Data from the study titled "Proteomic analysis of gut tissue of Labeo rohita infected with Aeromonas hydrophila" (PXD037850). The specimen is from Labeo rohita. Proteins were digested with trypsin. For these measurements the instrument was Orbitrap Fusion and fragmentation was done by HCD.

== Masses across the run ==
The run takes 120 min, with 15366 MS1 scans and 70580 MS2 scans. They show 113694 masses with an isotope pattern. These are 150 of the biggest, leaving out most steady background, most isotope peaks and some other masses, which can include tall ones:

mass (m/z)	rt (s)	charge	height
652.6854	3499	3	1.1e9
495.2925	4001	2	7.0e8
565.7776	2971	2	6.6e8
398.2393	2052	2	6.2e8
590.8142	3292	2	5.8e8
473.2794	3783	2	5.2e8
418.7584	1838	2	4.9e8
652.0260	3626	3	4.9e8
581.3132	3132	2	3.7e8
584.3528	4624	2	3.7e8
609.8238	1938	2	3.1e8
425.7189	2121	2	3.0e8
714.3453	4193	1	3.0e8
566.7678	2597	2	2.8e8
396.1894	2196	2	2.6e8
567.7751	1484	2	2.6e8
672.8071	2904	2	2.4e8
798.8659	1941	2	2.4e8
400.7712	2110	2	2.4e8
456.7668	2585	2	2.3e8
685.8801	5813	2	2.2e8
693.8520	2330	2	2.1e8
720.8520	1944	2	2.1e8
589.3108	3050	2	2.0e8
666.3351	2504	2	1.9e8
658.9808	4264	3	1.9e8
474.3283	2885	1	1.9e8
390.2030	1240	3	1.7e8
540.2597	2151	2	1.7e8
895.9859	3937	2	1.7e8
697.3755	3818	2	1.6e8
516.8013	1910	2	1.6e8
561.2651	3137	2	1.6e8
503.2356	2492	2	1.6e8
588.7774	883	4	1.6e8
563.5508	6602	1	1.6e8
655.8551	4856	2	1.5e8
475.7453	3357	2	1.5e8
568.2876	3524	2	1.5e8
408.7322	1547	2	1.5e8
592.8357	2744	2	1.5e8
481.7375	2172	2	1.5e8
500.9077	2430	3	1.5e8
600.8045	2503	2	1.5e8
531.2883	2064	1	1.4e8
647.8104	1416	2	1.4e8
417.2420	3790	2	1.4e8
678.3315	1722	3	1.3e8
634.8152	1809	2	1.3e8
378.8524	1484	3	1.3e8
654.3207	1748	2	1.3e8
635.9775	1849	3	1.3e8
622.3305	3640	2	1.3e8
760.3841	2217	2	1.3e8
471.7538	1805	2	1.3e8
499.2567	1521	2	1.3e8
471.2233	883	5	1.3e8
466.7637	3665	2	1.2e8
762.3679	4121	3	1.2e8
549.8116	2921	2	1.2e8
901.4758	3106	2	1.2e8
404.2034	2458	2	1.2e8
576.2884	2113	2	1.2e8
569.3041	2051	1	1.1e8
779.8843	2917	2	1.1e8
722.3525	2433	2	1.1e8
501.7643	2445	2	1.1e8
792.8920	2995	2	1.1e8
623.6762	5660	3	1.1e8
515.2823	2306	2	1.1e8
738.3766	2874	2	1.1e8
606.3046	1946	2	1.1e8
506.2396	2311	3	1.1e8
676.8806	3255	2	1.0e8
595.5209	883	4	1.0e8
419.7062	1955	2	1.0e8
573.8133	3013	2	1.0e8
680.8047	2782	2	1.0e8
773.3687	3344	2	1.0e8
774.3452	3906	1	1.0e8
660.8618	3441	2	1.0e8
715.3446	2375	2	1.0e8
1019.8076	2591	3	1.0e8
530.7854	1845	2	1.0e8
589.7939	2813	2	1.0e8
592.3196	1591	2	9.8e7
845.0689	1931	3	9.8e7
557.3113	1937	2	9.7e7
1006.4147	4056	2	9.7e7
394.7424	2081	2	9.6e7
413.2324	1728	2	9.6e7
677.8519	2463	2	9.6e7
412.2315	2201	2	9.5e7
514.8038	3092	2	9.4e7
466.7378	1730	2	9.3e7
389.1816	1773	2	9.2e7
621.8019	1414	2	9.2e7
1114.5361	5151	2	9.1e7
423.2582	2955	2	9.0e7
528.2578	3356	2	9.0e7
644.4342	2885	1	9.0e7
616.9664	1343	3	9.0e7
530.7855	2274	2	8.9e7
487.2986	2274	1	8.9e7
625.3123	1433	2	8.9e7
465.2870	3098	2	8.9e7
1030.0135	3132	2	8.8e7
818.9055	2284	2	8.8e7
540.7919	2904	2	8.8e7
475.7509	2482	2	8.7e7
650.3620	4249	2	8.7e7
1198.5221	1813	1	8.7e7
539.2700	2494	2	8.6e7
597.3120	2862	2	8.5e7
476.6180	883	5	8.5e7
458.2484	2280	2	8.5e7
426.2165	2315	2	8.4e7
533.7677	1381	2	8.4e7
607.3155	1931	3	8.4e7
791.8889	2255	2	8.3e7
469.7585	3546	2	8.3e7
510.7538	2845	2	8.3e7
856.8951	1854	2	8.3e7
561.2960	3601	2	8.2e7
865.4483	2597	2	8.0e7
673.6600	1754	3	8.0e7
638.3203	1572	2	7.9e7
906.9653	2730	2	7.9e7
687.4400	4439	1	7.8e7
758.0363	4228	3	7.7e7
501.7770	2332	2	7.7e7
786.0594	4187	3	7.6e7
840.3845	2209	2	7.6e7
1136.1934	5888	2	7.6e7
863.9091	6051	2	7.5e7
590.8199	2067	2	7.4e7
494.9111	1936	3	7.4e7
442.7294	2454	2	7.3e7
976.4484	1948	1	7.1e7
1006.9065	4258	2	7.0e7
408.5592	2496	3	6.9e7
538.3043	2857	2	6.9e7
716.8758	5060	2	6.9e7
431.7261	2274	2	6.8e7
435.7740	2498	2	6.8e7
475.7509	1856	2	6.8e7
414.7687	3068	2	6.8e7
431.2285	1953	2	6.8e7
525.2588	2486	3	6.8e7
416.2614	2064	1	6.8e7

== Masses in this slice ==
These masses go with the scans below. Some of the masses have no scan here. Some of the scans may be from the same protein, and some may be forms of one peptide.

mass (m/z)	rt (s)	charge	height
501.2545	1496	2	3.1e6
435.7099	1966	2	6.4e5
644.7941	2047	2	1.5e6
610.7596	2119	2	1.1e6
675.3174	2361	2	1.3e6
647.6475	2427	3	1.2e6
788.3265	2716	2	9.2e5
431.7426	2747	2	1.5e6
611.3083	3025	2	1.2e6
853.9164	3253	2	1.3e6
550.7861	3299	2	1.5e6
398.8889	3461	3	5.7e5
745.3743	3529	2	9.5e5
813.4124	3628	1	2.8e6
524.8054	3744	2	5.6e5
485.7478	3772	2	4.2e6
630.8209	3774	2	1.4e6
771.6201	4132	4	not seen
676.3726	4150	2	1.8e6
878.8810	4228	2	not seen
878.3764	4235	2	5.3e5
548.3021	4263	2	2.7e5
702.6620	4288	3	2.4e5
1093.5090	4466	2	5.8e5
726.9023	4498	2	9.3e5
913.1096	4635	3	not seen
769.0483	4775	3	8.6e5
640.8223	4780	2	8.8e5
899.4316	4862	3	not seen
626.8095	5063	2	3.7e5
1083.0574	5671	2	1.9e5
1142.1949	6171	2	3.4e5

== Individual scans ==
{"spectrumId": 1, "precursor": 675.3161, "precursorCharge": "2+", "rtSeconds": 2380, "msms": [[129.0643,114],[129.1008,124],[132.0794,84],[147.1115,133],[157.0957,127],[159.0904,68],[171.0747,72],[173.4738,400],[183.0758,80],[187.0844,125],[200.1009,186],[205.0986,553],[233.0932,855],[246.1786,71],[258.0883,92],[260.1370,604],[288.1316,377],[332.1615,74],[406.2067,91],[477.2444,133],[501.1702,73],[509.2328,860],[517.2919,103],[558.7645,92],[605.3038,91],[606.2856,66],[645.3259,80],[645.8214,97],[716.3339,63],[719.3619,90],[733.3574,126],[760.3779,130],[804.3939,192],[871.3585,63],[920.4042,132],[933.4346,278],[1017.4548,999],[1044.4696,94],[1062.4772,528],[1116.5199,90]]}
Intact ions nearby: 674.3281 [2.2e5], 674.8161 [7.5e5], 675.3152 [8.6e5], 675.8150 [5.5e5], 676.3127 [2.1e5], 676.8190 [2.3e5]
Assignment: TWEEAQQAC[+57.0215]VK
Posterior probability: 90%
Peak identities:
147.1115  y1
246.1786  y2
406.2067  y3
477.2444  y4
605.3038  y5
733.3574  y6
804.3939  y7
933.4346  y8
1062.4772  y9
288.1316  b2
129.1008  y1-H2O
716.3339  y6-NH3
1044.4696  y9-H2O
260.1370  a2
159.0904  imm. W
Looks chimeric with: TMVPC[+57.0215]QDSPSVK [z=2] - b2 233.0932, b3 332.1615, y5 517.2919, y7 760.3779, y8 920.4042, y9 1017.4548, y10 1116.5199

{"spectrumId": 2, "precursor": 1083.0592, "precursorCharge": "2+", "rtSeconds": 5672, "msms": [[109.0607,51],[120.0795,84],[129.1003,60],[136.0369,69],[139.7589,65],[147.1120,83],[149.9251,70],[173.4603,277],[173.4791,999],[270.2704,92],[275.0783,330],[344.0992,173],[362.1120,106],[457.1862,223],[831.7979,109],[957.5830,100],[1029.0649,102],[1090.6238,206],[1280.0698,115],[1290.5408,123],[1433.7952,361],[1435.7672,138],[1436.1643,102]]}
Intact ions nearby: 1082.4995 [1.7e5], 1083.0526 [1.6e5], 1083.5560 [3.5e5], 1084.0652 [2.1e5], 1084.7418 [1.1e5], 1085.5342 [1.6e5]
Assignment: NC[+57.0215]SIEQPVFAANYIQGLIK
Posterior probability: 90%
Peak identities:
147.1120  y1
1090.6238  y10
1433.7952  y13
275.0783  b2
362.1120  b3
129.1003  y1-H2O
344.0992  b3-H2O
457.1862  b4-H2O
120.0795  imm. F

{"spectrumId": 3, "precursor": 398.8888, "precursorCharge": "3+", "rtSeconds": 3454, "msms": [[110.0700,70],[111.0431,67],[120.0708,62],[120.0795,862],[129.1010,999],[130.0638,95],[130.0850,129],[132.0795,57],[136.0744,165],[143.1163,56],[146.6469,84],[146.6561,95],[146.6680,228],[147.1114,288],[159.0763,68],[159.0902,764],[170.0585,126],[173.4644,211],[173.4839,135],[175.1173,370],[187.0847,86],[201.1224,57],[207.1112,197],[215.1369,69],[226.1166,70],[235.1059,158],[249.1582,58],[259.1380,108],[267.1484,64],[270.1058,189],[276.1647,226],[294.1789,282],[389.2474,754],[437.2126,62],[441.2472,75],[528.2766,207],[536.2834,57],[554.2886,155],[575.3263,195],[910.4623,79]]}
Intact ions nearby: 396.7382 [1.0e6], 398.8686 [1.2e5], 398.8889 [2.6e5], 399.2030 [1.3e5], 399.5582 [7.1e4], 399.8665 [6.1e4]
Assignment: GVKPGDISFFK
Posterior probability: 99%
Peak identities:
147.1114  y1
294.1789  y2
441.2472  y3
528.2766  y4
910.4623  y8
554.2886  b6
130.0850  y1-NH3
536.2834  b6-H2O
129.1010  a2
270.1058  internal PGD
120.0795  imm. F

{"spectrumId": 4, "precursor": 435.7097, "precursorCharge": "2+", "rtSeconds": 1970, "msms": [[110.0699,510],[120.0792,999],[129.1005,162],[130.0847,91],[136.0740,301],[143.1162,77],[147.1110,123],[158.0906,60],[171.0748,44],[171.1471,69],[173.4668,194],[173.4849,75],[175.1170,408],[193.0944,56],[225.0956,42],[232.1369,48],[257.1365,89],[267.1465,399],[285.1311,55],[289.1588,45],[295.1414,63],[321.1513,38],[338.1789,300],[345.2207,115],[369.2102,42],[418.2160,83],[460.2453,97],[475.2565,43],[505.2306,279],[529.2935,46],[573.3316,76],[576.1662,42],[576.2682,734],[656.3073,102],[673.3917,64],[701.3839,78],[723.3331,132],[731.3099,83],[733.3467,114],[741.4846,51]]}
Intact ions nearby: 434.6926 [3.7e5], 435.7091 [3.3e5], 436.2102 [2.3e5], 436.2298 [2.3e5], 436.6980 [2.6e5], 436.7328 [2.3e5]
Assignment: FFAGGSER
Posterior probability: 98%
Peak identities:
175.1170  y1
505.2306  y5
576.2682  y6
723.3331  y7
295.1414  b2
158.0906  y1-NH3
267.1465  a2
338.1789  a3
120.0792  imm. F

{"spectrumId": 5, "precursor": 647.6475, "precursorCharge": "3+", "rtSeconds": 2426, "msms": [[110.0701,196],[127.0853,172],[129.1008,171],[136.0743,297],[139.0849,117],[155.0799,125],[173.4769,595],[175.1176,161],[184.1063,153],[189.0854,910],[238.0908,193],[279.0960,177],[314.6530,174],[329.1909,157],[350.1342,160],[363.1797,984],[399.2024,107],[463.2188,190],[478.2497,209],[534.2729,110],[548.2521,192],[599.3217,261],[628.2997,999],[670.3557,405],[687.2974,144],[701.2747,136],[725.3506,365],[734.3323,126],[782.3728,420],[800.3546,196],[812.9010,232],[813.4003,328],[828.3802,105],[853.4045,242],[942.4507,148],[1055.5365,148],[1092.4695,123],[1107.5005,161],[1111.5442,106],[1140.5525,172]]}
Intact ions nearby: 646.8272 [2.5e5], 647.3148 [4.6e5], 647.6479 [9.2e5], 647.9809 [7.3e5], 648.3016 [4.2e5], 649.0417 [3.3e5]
Assignment: HFC[+57.0215]QQVNGGELASIHSR picked at isotope +1
Posterior probability: 90%
Peak identities:
175.1176  y1
399.2024  y3
599.3217  y5
670.3557  y6
1140.5525  y11
701.2747  b5
110.0701  imm. H

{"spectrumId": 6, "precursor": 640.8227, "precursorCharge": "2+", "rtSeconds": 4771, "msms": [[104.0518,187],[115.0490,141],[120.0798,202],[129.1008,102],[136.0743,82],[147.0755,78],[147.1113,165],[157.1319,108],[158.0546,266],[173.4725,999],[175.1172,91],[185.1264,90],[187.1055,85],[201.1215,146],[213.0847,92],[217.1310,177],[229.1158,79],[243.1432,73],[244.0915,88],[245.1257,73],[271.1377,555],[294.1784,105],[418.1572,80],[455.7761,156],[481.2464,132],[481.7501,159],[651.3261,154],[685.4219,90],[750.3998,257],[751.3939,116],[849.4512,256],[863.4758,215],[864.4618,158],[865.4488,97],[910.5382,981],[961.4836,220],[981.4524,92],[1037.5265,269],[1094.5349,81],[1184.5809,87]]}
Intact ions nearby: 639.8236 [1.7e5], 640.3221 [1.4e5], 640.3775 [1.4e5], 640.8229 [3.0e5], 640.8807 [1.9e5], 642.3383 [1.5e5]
Assignment: SSNELVEDLFK
Posterior probability: 99%
Peak identities:
147.1113  y1
294.1784  y2
651.3261  y5
750.3998  y6
863.4758  y7
418.1572  b4
129.1008  y1-H2O
147.0755  a2
120.0798  imm. F

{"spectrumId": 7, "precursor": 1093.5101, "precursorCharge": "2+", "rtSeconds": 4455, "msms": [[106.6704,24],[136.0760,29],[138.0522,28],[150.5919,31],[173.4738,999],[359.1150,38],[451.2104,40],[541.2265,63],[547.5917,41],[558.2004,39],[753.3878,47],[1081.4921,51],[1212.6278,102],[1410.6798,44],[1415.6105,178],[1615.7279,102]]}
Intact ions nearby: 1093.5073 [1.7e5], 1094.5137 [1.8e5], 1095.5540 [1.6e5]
Assignment: EGGDLVSITSSEEEQYVTSR
Posterior probability: 60%
Peak identities:
753.3878  y6
1415.6105  y12
1615.7279  y14
359.1150  b4
136.0760  imm. Y

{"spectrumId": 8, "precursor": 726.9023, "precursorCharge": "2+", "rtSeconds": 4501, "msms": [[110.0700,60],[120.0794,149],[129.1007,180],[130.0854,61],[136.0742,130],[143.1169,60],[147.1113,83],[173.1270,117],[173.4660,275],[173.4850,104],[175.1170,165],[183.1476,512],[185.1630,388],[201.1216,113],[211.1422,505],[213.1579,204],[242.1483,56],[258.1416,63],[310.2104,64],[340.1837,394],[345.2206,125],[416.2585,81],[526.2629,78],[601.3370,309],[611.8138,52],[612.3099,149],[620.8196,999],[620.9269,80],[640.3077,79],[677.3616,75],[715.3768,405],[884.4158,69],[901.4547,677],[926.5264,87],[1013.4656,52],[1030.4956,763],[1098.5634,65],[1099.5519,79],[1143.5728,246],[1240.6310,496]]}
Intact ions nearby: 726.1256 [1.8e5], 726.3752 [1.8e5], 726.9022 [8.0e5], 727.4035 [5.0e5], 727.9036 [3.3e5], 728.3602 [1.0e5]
Assignment: VLPLEWNGQAGLR
Posterior probability: 99%
Peak identities:
175.1170  y1
345.2206  y3
416.2585  y4
601.3370  y6
715.3768  y7
901.4547  y8
1030.4956  y9
1143.5728  y10
1240.6310  y11
620.8196  y11 2+
677.3616  y12 2+
213.1579  b2
310.2104  b3
1013.4656  y9-NH3
611.8138  y11-H2O 2+
612.3099  y11-NH3 2+
185.1630  a2
183.1476  internal LP-CO
211.1422  internal LP
242.1483  internal AGL
340.1837  internal PLE
526.2629  internal PLEW

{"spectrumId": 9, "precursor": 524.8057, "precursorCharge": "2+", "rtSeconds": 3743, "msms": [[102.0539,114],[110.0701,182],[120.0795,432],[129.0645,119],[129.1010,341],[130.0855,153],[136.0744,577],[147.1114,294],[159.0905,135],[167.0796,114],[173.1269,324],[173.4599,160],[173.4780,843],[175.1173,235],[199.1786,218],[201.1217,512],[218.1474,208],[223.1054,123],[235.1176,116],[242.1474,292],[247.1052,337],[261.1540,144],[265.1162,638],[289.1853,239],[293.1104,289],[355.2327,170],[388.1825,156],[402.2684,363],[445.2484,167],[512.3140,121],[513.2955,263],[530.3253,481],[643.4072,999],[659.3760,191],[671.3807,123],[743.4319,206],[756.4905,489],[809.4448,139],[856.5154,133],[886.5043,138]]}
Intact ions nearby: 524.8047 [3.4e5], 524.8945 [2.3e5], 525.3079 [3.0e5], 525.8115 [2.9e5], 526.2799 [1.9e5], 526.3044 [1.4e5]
Assignment: EYIIQLAAK
Posterior probability: 99%
Peak identities:
147.1114  y1
218.1474  y2
289.1853  y3
402.2684  y4
530.3253  y5
643.4072  y6
756.4905  y7
293.1104  b2
129.1010  y1-H2O
130.0855  y1-NH3
201.1217  y2-NH3
513.2955  y5-NH3
388.1825  b3-H2O
102.0539  a1
265.1162  a2
242.1474  internal IQ
355.2327  internal IIQ
136.0744  imm. Y

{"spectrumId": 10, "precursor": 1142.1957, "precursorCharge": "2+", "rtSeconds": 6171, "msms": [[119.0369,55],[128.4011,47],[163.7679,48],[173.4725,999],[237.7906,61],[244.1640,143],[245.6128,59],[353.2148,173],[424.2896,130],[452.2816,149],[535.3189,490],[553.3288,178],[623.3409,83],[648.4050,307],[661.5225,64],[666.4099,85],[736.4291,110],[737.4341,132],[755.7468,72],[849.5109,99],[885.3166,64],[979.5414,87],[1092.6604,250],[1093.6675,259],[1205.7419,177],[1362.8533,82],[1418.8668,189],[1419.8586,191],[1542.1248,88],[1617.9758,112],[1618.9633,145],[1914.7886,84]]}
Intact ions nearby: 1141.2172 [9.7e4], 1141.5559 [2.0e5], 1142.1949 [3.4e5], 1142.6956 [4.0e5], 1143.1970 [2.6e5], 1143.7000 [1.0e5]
Assignment: unknown

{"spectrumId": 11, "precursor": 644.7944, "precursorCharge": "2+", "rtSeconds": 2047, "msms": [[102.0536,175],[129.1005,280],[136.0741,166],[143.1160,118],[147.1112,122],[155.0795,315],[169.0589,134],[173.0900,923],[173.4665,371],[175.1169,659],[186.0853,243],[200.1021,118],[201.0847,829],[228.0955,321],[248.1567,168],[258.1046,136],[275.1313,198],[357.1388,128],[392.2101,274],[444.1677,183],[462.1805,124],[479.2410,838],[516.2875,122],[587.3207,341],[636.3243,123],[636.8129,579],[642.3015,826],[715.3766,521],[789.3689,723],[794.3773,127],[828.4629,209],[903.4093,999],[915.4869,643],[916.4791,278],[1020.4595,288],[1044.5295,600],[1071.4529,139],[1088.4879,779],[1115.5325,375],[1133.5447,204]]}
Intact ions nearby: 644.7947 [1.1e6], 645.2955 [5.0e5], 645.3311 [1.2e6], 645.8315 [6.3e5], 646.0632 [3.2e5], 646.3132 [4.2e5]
Assignment: AEGQNFYSGSTK
Posterior probability: 99%
Peak identities:
147.1112  y1
248.1567  y2
392.2101  y4
479.2410  y5
642.3015  y6
789.3689  y7
903.4093  y8
1088.4879  y10
201.0847  b2
258.1046  b3
129.1005  y1-H2O
1071.4529  y10-NH3
173.0900  a2
186.0853  internal GQ
102.0536  imm. E
136.0741  imm. Y

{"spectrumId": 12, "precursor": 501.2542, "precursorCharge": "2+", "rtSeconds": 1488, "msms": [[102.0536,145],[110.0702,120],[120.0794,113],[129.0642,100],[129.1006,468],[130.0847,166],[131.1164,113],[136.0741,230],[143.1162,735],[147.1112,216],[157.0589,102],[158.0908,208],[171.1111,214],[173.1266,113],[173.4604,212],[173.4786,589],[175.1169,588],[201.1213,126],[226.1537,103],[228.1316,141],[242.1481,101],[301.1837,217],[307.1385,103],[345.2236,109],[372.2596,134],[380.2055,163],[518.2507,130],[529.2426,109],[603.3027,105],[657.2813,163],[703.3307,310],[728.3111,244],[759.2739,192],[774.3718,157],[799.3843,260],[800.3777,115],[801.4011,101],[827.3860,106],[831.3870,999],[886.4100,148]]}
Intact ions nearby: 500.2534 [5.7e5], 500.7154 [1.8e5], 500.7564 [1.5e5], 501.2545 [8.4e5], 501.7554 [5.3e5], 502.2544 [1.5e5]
Assignment: [+42.0106]-AEREEAVR
Posterior probability: 99%
Peak identities:
175.1169  y1
345.2236  y3
603.3027  y5
380.2055  y6 2+
657.2813  b5
728.3111  b6
827.3860  b7
158.0908  y1-NH3
799.3843  a7
102.0536  imm. E

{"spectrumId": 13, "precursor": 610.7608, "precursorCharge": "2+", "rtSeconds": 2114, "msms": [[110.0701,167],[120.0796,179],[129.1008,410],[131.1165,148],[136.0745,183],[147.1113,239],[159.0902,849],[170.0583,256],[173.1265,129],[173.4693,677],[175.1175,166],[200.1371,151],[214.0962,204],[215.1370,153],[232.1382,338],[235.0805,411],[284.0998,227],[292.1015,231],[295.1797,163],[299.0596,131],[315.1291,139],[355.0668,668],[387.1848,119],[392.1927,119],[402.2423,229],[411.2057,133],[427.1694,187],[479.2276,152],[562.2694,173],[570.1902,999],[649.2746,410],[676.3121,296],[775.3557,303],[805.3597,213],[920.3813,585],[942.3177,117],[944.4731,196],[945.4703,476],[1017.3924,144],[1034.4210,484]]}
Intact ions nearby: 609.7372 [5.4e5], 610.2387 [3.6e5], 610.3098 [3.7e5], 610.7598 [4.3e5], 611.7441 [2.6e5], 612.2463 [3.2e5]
Assignment: WNDENC[+57.0215]AVGR
Posterior probability: 99%
Peak identities:
175.1175  y1
232.1382  y2
402.2423  y4
562.2694  y5
676.3121  y6
805.3597  y7
920.3813  y8
1034.4210  y9
1017.3924  y9-NH3
284.0998  b2-NH3
159.0902  imm. W

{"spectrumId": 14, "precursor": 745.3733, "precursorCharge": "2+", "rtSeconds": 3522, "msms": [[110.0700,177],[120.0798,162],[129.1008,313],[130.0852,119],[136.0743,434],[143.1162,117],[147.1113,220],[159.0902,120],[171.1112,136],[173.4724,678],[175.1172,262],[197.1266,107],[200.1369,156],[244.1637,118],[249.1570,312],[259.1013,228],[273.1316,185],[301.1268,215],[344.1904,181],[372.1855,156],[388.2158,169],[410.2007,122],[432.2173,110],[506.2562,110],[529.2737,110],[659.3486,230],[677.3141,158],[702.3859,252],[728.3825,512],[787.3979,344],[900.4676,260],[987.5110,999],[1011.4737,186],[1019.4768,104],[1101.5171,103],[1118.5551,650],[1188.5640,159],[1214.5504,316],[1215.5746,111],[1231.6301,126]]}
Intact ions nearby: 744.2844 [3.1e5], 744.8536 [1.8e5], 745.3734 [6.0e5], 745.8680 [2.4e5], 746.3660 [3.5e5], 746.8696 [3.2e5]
Assignment: GSNLMSIQNIQER
Posterior probability: 99%
Peak identities:
175.1172  y1
432.2173  y3
659.3486  y5
787.3979  y6
900.4676  y7
987.5110  y8
1118.5551  y9
1231.6301  y10
259.1013  b3
372.1855  b4
1101.5171  y9-NH3
344.1904  a4

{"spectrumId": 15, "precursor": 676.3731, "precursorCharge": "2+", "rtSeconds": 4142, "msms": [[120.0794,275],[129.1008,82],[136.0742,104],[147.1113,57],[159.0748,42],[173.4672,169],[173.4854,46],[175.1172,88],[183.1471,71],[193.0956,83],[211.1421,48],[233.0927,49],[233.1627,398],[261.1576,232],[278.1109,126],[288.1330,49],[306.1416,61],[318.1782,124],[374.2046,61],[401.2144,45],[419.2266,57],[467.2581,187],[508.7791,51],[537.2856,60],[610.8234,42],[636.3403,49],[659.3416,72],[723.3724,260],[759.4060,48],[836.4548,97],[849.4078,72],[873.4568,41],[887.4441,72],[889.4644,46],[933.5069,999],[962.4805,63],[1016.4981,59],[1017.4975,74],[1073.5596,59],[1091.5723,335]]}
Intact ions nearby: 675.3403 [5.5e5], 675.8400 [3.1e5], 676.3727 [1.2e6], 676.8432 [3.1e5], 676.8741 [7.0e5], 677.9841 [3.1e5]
Assignment: LFGTPISAQYVR
Posterior probability: 99%
Peak identities:
175.1172  y1
636.3403  y5
723.3724  y6
836.4548  y7
933.5069  y8
467.2581  y8 2+
1091.5723  y10
261.1576  b2
318.1782  b3
419.2266  b4
508.7791  y9-H2O 2+
1073.5596  y10-H2O
537.2856  y10-H2O 2+
610.8234  y11-H2O 2+
401.2144  b4-H2O
233.1627  a2
159.0748  internal GT
183.1471  internal PI-CO
211.1421  internal PI
288.1330  internal FGT-H2O
306.1416  internal FGT
120.0794  imm. F
136.0742  imm. Y

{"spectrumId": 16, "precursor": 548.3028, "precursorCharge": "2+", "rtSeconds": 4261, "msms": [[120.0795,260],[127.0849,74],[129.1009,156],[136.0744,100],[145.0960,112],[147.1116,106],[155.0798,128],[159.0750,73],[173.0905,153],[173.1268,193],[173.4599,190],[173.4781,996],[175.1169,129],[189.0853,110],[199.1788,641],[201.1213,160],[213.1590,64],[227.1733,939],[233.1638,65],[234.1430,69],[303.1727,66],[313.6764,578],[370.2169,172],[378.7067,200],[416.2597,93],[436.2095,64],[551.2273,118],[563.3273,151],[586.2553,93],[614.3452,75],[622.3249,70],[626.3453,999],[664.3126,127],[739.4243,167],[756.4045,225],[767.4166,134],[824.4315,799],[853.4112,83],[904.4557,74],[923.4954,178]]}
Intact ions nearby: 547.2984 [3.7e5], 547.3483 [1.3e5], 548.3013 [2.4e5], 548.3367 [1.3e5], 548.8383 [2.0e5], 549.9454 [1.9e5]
Assignment: ATVGGFFLAGR
Posterior probability: 99%
Peak identities:
175.1169  y1
303.1727  y3
416.2597  y4
563.3273  y5
767.4166  y7
824.4315  y8
923.4954  y9
173.0905  b2
155.0798  b2-H2O
145.0960  a2
120.0795  imm. F

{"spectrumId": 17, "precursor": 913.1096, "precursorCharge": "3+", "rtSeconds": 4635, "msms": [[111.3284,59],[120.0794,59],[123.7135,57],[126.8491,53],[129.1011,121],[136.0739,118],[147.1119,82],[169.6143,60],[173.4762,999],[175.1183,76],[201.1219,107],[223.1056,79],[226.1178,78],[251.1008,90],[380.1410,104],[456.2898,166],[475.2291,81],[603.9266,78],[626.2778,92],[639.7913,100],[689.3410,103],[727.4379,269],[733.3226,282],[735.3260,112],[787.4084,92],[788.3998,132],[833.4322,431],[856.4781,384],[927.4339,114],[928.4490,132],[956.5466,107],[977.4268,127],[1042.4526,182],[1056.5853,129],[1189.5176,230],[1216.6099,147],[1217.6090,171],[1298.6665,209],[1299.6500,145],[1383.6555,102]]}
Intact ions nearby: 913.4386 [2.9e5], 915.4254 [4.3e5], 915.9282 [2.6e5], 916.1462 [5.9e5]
Assignment: RSESIC[+57.0215]PFGDGASGVC[+57.0215]TVEGTLPLAR picked at isotope +1
Posterior probability: 90%
Peak identities:
175.1183  y1
456.2898  y4
727.4379  y7
856.4781  y8
1056.5853  y10
1216.6099  y11
733.3226  b6
977.4268  b8
1189.5176  b23 2+
1298.6665  y12-NH3
120.0794  imm. F
1217.6090  y11 iso1

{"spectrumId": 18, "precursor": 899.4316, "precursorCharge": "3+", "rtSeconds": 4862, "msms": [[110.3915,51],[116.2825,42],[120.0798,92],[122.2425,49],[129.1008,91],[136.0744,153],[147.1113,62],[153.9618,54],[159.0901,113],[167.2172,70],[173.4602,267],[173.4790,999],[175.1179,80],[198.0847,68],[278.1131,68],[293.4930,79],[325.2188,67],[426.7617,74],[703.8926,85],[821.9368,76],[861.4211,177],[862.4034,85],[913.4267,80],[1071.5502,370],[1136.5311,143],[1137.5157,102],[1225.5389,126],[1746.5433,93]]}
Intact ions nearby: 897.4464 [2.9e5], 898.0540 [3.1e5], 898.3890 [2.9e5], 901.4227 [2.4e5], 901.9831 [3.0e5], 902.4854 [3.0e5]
Assignment: no reliable match

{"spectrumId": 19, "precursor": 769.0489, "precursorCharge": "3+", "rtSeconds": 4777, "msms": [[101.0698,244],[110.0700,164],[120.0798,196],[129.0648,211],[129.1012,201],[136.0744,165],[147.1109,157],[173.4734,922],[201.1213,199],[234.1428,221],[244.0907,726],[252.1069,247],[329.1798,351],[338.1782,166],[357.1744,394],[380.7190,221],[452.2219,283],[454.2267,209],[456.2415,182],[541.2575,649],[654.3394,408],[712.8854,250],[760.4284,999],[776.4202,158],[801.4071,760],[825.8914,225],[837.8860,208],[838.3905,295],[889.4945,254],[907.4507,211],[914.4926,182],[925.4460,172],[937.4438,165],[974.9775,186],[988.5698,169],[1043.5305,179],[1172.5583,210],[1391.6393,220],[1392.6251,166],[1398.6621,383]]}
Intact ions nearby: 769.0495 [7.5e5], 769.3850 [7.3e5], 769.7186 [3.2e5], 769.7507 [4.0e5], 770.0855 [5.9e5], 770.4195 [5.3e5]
Assignment: GADLVSIHNPEEEIFLSGYSK
Posterior probability: 99%
Peak identities:
147.1109  y1
234.1428  y2
454.2267  y4
541.2575  y5
654.3394  y6
801.4071  y7
914.4926  y8
1043.5305  y9
1398.6621  y12
925.4460  y16 2+
974.9775  y17 2+
129.0648  b2
244.0907  b3
357.1744  b4
456.2415  b5
907.4507  b9
1391.6393  b13
129.1012  y1-H2O
101.0698  a2
329.1798  a4
201.1213  internal SI
252.1069  internal HN
338.1782  internal SIH
452.2219  internal SIHN
110.0700  imm. H
120.0798  imm. F
136.0744  imm. Y

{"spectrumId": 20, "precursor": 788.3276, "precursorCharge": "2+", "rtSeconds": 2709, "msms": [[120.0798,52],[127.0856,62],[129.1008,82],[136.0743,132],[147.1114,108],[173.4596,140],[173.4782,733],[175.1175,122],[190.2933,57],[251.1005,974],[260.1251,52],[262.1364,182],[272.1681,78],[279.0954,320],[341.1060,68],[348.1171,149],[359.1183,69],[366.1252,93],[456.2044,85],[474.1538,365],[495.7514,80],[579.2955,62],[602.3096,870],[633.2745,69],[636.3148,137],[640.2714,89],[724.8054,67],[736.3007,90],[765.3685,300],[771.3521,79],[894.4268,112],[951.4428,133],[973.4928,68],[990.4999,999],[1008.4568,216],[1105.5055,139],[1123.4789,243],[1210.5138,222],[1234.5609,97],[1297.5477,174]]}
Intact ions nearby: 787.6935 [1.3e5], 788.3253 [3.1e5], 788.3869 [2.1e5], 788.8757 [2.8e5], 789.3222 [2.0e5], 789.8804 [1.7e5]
Assignment: DYSSDGGEYPGSVDK
Posterior probability: 99%
Peak identities:
147.1114  y1
262.1364  y2
602.3096  y6
765.3685  y7
894.4268  y8
951.4428  y9
1008.4568  y10
1123.4789  y11
1210.5138  y12
1297.5477  y13
279.0954  b2
366.1252  b3
129.1008  y1-H2O
640.2714  y13-H2O 2+
348.1171  b3-H2O
251.1005  a2
359.1183  internal DGGE
456.2044  internal PGSVD
136.0743  imm. Y

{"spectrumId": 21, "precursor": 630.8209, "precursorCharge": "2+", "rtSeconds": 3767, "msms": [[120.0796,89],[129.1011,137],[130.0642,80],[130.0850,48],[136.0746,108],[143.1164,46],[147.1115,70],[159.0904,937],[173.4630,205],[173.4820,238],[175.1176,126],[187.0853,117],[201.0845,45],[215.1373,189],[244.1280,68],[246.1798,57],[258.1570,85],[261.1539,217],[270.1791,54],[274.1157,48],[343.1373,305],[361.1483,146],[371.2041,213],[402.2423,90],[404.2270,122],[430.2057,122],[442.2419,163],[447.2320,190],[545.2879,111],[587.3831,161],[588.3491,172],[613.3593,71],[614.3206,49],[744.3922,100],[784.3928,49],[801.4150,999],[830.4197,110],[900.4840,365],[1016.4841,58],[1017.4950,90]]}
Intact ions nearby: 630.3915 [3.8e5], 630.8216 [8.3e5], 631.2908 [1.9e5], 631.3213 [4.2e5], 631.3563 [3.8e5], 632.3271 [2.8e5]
Assignment: SSWVGLNDINR
Posterior probability: 99%
Peak identities:
175.1176  y1
402.2423  y3
744.3922  y6
801.4150  y7
900.4840  y8
361.1483  b3
784.3928  y7-NH3
343.1373  b3-H2O
270.1791  internal VGL
274.1157  internal SW
430.2057  internal SWVG
159.0904  imm. W

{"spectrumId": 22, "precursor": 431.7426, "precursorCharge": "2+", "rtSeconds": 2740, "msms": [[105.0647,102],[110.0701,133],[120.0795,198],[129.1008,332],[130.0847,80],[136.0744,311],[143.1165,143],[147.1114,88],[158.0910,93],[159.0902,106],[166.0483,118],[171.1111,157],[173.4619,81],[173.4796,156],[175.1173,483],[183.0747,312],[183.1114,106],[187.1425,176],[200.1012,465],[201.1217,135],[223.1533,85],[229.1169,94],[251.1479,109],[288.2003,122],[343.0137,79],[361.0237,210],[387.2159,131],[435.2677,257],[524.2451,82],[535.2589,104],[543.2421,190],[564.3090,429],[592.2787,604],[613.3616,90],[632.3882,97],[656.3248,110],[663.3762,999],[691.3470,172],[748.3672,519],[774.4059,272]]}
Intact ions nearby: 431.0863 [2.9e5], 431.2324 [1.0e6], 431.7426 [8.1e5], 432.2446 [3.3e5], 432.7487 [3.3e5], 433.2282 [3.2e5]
Assignment: AQVEFIR
Posterior probability: 95%
Peak identities:
175.1173  y1
288.2003  y2
435.2677  y3
564.3090  y4
663.3762  y5
200.1012  b2
158.0910  y1-NH3
774.4059  y6-NH3
387.2159  y6-H2O 2+
183.0747  b2-NH3
201.1217  internal VE-CO
229.1169  internal VE
120.0795  imm. F

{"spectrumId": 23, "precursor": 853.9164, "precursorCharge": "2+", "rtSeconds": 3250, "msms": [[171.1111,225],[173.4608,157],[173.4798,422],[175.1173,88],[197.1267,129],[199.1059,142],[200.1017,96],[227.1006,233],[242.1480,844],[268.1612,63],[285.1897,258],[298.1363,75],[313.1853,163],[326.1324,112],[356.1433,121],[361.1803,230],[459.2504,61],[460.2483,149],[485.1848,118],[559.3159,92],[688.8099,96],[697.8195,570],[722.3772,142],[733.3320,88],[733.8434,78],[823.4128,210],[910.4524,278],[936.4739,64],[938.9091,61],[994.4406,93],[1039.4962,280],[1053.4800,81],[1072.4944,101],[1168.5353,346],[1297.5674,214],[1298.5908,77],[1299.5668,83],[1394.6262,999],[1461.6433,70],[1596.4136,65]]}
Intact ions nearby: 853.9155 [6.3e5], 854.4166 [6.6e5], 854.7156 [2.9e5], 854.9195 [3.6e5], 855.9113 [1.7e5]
Assignment: LGAAPEEESTYVVGER
Posterior probability: 99%
Peak identities:
175.1173  y1
361.1803  y3
460.2483  y4
559.3159  y5
722.3772  y6
823.4128  y7
910.4524  y8
1039.4962  y9
1168.5353  y10
1297.5674  y11
1394.6262  y12
697.8195  y12 2+
733.3320  y13 2+
171.1111  b2
242.1480  b3
313.1853  b4
688.8099  y12-H2O 2+
285.1897  a4
199.1059  internal PE-CO
200.1017  internal GAA
227.1006  internal PE
298.1363  internal APE
356.1433  internal PEE
485.1848  internal PEEE

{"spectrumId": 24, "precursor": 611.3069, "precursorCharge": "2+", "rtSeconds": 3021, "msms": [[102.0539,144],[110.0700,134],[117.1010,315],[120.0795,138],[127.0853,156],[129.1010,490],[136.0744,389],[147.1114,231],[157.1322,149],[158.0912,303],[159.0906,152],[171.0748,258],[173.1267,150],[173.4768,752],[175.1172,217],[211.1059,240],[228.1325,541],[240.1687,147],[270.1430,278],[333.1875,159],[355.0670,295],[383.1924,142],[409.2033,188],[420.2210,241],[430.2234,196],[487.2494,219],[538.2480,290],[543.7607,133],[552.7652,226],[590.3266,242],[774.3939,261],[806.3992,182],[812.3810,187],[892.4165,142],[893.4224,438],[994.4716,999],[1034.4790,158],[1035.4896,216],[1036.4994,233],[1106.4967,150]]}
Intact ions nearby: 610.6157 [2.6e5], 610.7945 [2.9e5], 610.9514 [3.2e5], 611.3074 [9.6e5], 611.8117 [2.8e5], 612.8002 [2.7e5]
Assignment: VQTSTDGLSWK
Posterior probability: 99%
Peak identities:
147.1114  y1
333.1875  y2
420.2210  y3
590.3266  y5
806.3992  y7
893.4224  y8
994.4716  y9
228.1325  b2
129.1010  y1-H2O
552.7652  y10-H2O 2+
211.1059  b2-NH3
159.0906  imm. W

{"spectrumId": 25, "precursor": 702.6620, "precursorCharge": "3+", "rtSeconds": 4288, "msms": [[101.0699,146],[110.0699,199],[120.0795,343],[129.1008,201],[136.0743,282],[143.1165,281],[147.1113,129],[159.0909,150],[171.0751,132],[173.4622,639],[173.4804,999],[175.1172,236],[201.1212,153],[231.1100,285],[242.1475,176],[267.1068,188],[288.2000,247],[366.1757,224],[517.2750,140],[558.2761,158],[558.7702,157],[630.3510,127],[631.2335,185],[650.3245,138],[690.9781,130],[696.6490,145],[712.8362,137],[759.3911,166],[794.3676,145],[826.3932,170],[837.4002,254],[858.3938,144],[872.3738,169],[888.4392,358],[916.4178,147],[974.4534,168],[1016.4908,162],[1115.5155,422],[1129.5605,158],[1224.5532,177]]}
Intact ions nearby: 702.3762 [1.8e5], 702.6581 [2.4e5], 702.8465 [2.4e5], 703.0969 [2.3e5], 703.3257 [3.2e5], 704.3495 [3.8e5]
Assignment: QFNGAYTVSYHFTDGELR picked at isotope +1
Posterior probability: 75%
Other possibilities: QFN[+0.9840]GAYTVSYHFTDGELR (prob. 10%)
Peak identities under the best match:
175.1172  y1
288.2000  y2
837.4002  y7
974.4534  y8
1224.5532  y10
712.8362  y12 2+
794.3676  y13 2+
858.3938  y15 2+
101.0699  a1
696.6490  precursor-NH3 3+
110.0699  imm. H
120.0795  imm. F
136.0743  imm. Y

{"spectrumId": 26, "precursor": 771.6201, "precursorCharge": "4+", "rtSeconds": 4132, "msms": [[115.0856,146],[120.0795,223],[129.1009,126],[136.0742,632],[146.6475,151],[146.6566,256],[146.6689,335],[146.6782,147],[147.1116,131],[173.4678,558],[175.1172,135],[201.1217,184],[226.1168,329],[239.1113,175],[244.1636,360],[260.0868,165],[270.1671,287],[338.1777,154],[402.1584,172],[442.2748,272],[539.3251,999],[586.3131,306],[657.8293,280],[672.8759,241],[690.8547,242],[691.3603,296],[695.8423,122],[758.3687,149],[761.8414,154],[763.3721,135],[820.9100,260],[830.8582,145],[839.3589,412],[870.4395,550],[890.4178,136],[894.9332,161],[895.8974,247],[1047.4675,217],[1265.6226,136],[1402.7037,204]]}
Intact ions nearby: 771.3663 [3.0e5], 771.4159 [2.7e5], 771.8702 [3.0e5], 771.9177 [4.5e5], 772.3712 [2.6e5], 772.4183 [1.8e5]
Assignment: no confident match

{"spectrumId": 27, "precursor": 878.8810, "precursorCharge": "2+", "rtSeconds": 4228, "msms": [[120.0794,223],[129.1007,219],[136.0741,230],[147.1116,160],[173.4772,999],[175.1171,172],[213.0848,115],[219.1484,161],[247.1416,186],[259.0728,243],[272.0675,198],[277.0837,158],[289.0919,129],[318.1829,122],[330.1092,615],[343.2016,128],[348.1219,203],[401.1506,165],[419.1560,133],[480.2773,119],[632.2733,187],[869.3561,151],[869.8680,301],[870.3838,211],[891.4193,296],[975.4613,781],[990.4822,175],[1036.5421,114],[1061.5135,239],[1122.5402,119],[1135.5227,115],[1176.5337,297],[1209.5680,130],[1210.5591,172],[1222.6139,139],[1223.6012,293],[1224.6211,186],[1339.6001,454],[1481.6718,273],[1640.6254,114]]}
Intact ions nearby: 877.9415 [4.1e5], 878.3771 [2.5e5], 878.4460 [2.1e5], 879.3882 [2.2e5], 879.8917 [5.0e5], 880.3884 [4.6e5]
Assignment: QC[+57.0215]EESFPFVC[+57.0215]EAPR picked at isotope +1
Posterior probability: 90%
Peak identities:
175.1171  y1
343.2016  y3
632.2733  y5
975.4613  y8
1122.5402  y9
1209.5680  y10
289.0919  b2
272.0675  b2-NH3
869.3561  precursor-H2O 2+
869.8680  precursor-NH3 2+
120.0794  imm. F

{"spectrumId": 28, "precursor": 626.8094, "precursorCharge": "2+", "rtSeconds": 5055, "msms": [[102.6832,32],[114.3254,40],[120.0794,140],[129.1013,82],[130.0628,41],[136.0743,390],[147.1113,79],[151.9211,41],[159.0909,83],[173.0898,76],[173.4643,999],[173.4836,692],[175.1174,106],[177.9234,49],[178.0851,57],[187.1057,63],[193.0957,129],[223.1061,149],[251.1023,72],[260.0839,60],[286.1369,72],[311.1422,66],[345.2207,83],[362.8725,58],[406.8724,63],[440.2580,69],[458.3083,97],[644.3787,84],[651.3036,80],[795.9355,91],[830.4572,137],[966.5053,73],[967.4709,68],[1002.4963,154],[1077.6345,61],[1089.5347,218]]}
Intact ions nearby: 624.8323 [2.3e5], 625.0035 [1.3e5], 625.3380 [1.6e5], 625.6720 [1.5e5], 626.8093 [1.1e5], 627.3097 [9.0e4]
Assignment: YSGDWWIGLR
Posterior probability: 99%
Peak identities:
175.1174  y1
345.2207  y3
458.3083  y4
644.3787  y5
830.4572  y6
1002.4963  y8
1089.5347  y9
251.1023  b2
223.1061  a2
260.0839  internal SGD
136.0743  imm. Y
159.0909  imm. W

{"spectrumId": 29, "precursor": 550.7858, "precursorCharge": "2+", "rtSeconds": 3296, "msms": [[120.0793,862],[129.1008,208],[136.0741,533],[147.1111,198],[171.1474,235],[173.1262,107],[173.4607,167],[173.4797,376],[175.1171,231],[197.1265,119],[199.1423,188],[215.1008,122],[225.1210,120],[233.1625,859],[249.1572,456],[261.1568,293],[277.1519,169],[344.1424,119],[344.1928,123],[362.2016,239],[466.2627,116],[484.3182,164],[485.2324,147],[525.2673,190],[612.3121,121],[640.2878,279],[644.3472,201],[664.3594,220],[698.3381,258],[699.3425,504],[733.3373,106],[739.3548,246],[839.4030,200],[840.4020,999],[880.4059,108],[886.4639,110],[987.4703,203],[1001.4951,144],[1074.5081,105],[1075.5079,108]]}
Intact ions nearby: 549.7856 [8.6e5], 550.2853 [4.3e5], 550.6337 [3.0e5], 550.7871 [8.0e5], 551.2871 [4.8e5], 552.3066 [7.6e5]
Assignment: LFTVDYSQK
Posterior probability: 99%
Peak identities:
147.1111  y1
525.2673  y4
640.2878  y5
840.4020  y7
987.4703  y8
261.1568  b2
362.2016  b3
739.3548  b6
129.1008  y1-H2O
485.2324  y8-H2O 2+
344.1928  b3-H2O
233.1625  a2
215.1008  internal VD
120.0793  imm. F
136.0741  imm. Y

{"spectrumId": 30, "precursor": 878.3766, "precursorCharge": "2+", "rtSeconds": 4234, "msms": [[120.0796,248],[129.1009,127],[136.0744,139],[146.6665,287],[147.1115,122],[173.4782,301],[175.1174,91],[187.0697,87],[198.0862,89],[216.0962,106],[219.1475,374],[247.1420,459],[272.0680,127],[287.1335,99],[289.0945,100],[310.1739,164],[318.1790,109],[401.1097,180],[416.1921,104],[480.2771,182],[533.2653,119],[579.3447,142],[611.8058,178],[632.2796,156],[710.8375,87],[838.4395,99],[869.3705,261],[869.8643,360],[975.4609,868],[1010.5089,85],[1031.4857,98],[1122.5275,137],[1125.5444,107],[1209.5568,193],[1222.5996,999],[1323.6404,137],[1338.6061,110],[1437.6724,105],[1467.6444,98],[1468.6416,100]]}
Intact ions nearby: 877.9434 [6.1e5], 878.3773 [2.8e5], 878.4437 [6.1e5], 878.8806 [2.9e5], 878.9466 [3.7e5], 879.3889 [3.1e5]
Assignment: QC[+57.0215]EESFPFVC[+57.0215]EAPR
Posterior probability: 99%
Peak identities:
175.1174  y1
632.2796  y5
975.4609  y8
1122.5275  y9
1209.5568  y10
1338.6061  y11
1467.6444  y12
289.0945  b2
272.0680  b2-NH3
401.1097  b3-NH3
869.3705  precursor-H2O 2+
869.8643  precursor-NH3 2+
120.0796  imm. F
1468.6416  y12 iso1

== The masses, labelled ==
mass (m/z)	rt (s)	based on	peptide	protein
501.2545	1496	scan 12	[+42.0106]-AEREEAVR	NSFL1 cofactor p47 (A0A498LA40)
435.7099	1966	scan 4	FFAGGSER	NSFL1 cofactor p47 (A0A498LA40)
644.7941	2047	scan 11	AEGQNFYSGSTK	Macrophage mannose receptor 1-like protein (A0A498LHV4)
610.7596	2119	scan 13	WNDENC[+57.0215]AVGR	Macrophage mannose receptor 1-like protein (A0A498LHV4)
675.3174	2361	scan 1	TWEEAQQAC[+57.0215]VK	Macrophage mannose receptor 1-like protein (A0A498LHV4)
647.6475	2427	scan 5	HFC[+57.0215]QQVNGGELASIHSR picked at isotope +1	Macrophage mannose receptor 1-like protein (A0A498LHV4)
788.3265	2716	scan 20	DYSSDGGEYPGSVDK	Macrophage mannose receptor 1-like protein (A0A498LHV4)
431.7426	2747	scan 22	AQVEFIR	Macrophage mannose receptor 1-like protein (A0A498LHV4)
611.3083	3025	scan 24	VQTSTDGLSWK	Macrophage mannose receptor 1-like protein (A0A498LHV4)
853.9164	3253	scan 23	LGAAPEEESTYVVGER	NSFL1 cofactor p47 (A0A498LA40)
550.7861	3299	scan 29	LFTVDYSQK	Macrophage mannose receptor 1-like protein (A0A498LHV4)
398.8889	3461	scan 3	GVKPGDISFFK	Macrophage mannose receptor 1-like protein (A0A498LHV4)
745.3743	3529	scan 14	GSNLMSIQNIQER	Macrophage mannose receptor 1-like protein (A0A498LHV4)
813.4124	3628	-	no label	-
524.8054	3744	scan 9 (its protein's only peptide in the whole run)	EYIIQLAAK	Ciliary neurotrophic factor receptor subunit alpha (A0ABQ8MBU7) (rests on one peptide)
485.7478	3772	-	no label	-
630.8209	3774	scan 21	SSWVGLNDINR	Macrophage mannose receptor 1-like protein (A0A498LHV4)
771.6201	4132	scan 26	no label	-
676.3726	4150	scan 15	LFGTPISAQYVR	Macrophage mannose receptor 1-like protein (A0A498LHV4)
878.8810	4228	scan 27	QC[+57.0215]EESFPFVC[+57.0215]EAPR picked at isotope +1	Macrophage mannose receptor 1-like protein (A0A498LHV4)
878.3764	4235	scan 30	QC[+57.0215]EESFPFVC[+57.0215]EAPR	Macrophage mannose receptor 1-like protein (A0A498LHV4)
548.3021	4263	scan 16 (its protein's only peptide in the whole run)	ATVGGFFLAGR	Sodium/glucose cotransporter 1 (A0ABQ8MAN4) (rests on one peptide)
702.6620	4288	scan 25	QFNGAYTVSYHFTDGELR picked at isotope +1 (uncertain)	Macrophage mannose receptor 1-like protein (A0A498LHV4)
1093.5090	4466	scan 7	EGGDLVSITSSEEEQYVTSR (uncertain)	Macrophage mannose receptor 1-like protein (A0A498LHV4), if the peptide is right
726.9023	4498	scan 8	VLPLEWNGQAGLR	Macrophage mannose receptor 1-like protein (A0A498LHV4)
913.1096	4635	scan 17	RSESIC[+57.0215]PFGDGASGVC[+57.0215]TVEGTLPLAR picked at isotope +1	Macrophage mannose receptor 1-like protein (A0A498LHV4)
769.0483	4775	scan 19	GADLVSIHNPEEEIFLSGYSK	Macrophage mannose receptor 1-like protein (A0A498LHV4)
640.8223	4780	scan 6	SSNELVEDLFK	NSFL1 cofactor p47 (A0A498LA40)
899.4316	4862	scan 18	no label	-
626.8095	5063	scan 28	YSGDWWIGLR	Macrophage mannose receptor 1-like protein (A0A498LHV4)
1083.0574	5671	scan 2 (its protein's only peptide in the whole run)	NC[+57.0215]SIEQPVFAANYIQGLIK	WW domain-binding protein 2 (A0ABQ8L7V7) (rests on one peptide)
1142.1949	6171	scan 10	no label	-

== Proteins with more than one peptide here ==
- Scans 1, 3, 5, 8, 11, 13, 14, 15, 17, 19, 20, 21, 22, 24, 25, 27, 28, 29 and 30: 18 peptides of Macrophage mannose receptor 1-like protein (ROHU_032108, A0A498LHV4). These scans cover residues 654-666, 731-740, 1105-1115, 1296-1321, 1437-1462, 1469-1493, 1570-1581, 1588-1605, 1802-1811, 1862-1875, 1909-1917, 1931-1951, 2277-2287, 2427-2450 and 2579-2589 of its 2610 residues. Scan 7 may belong here too.
- Scans 4, 6, 12 and 23: 4 peptides of NSFL1 cofactor p47 (ROHU_022948, A0A498LA40). These scans cover residues 2-9, 93-100, 113-123 and 157-172 of its 372 residues.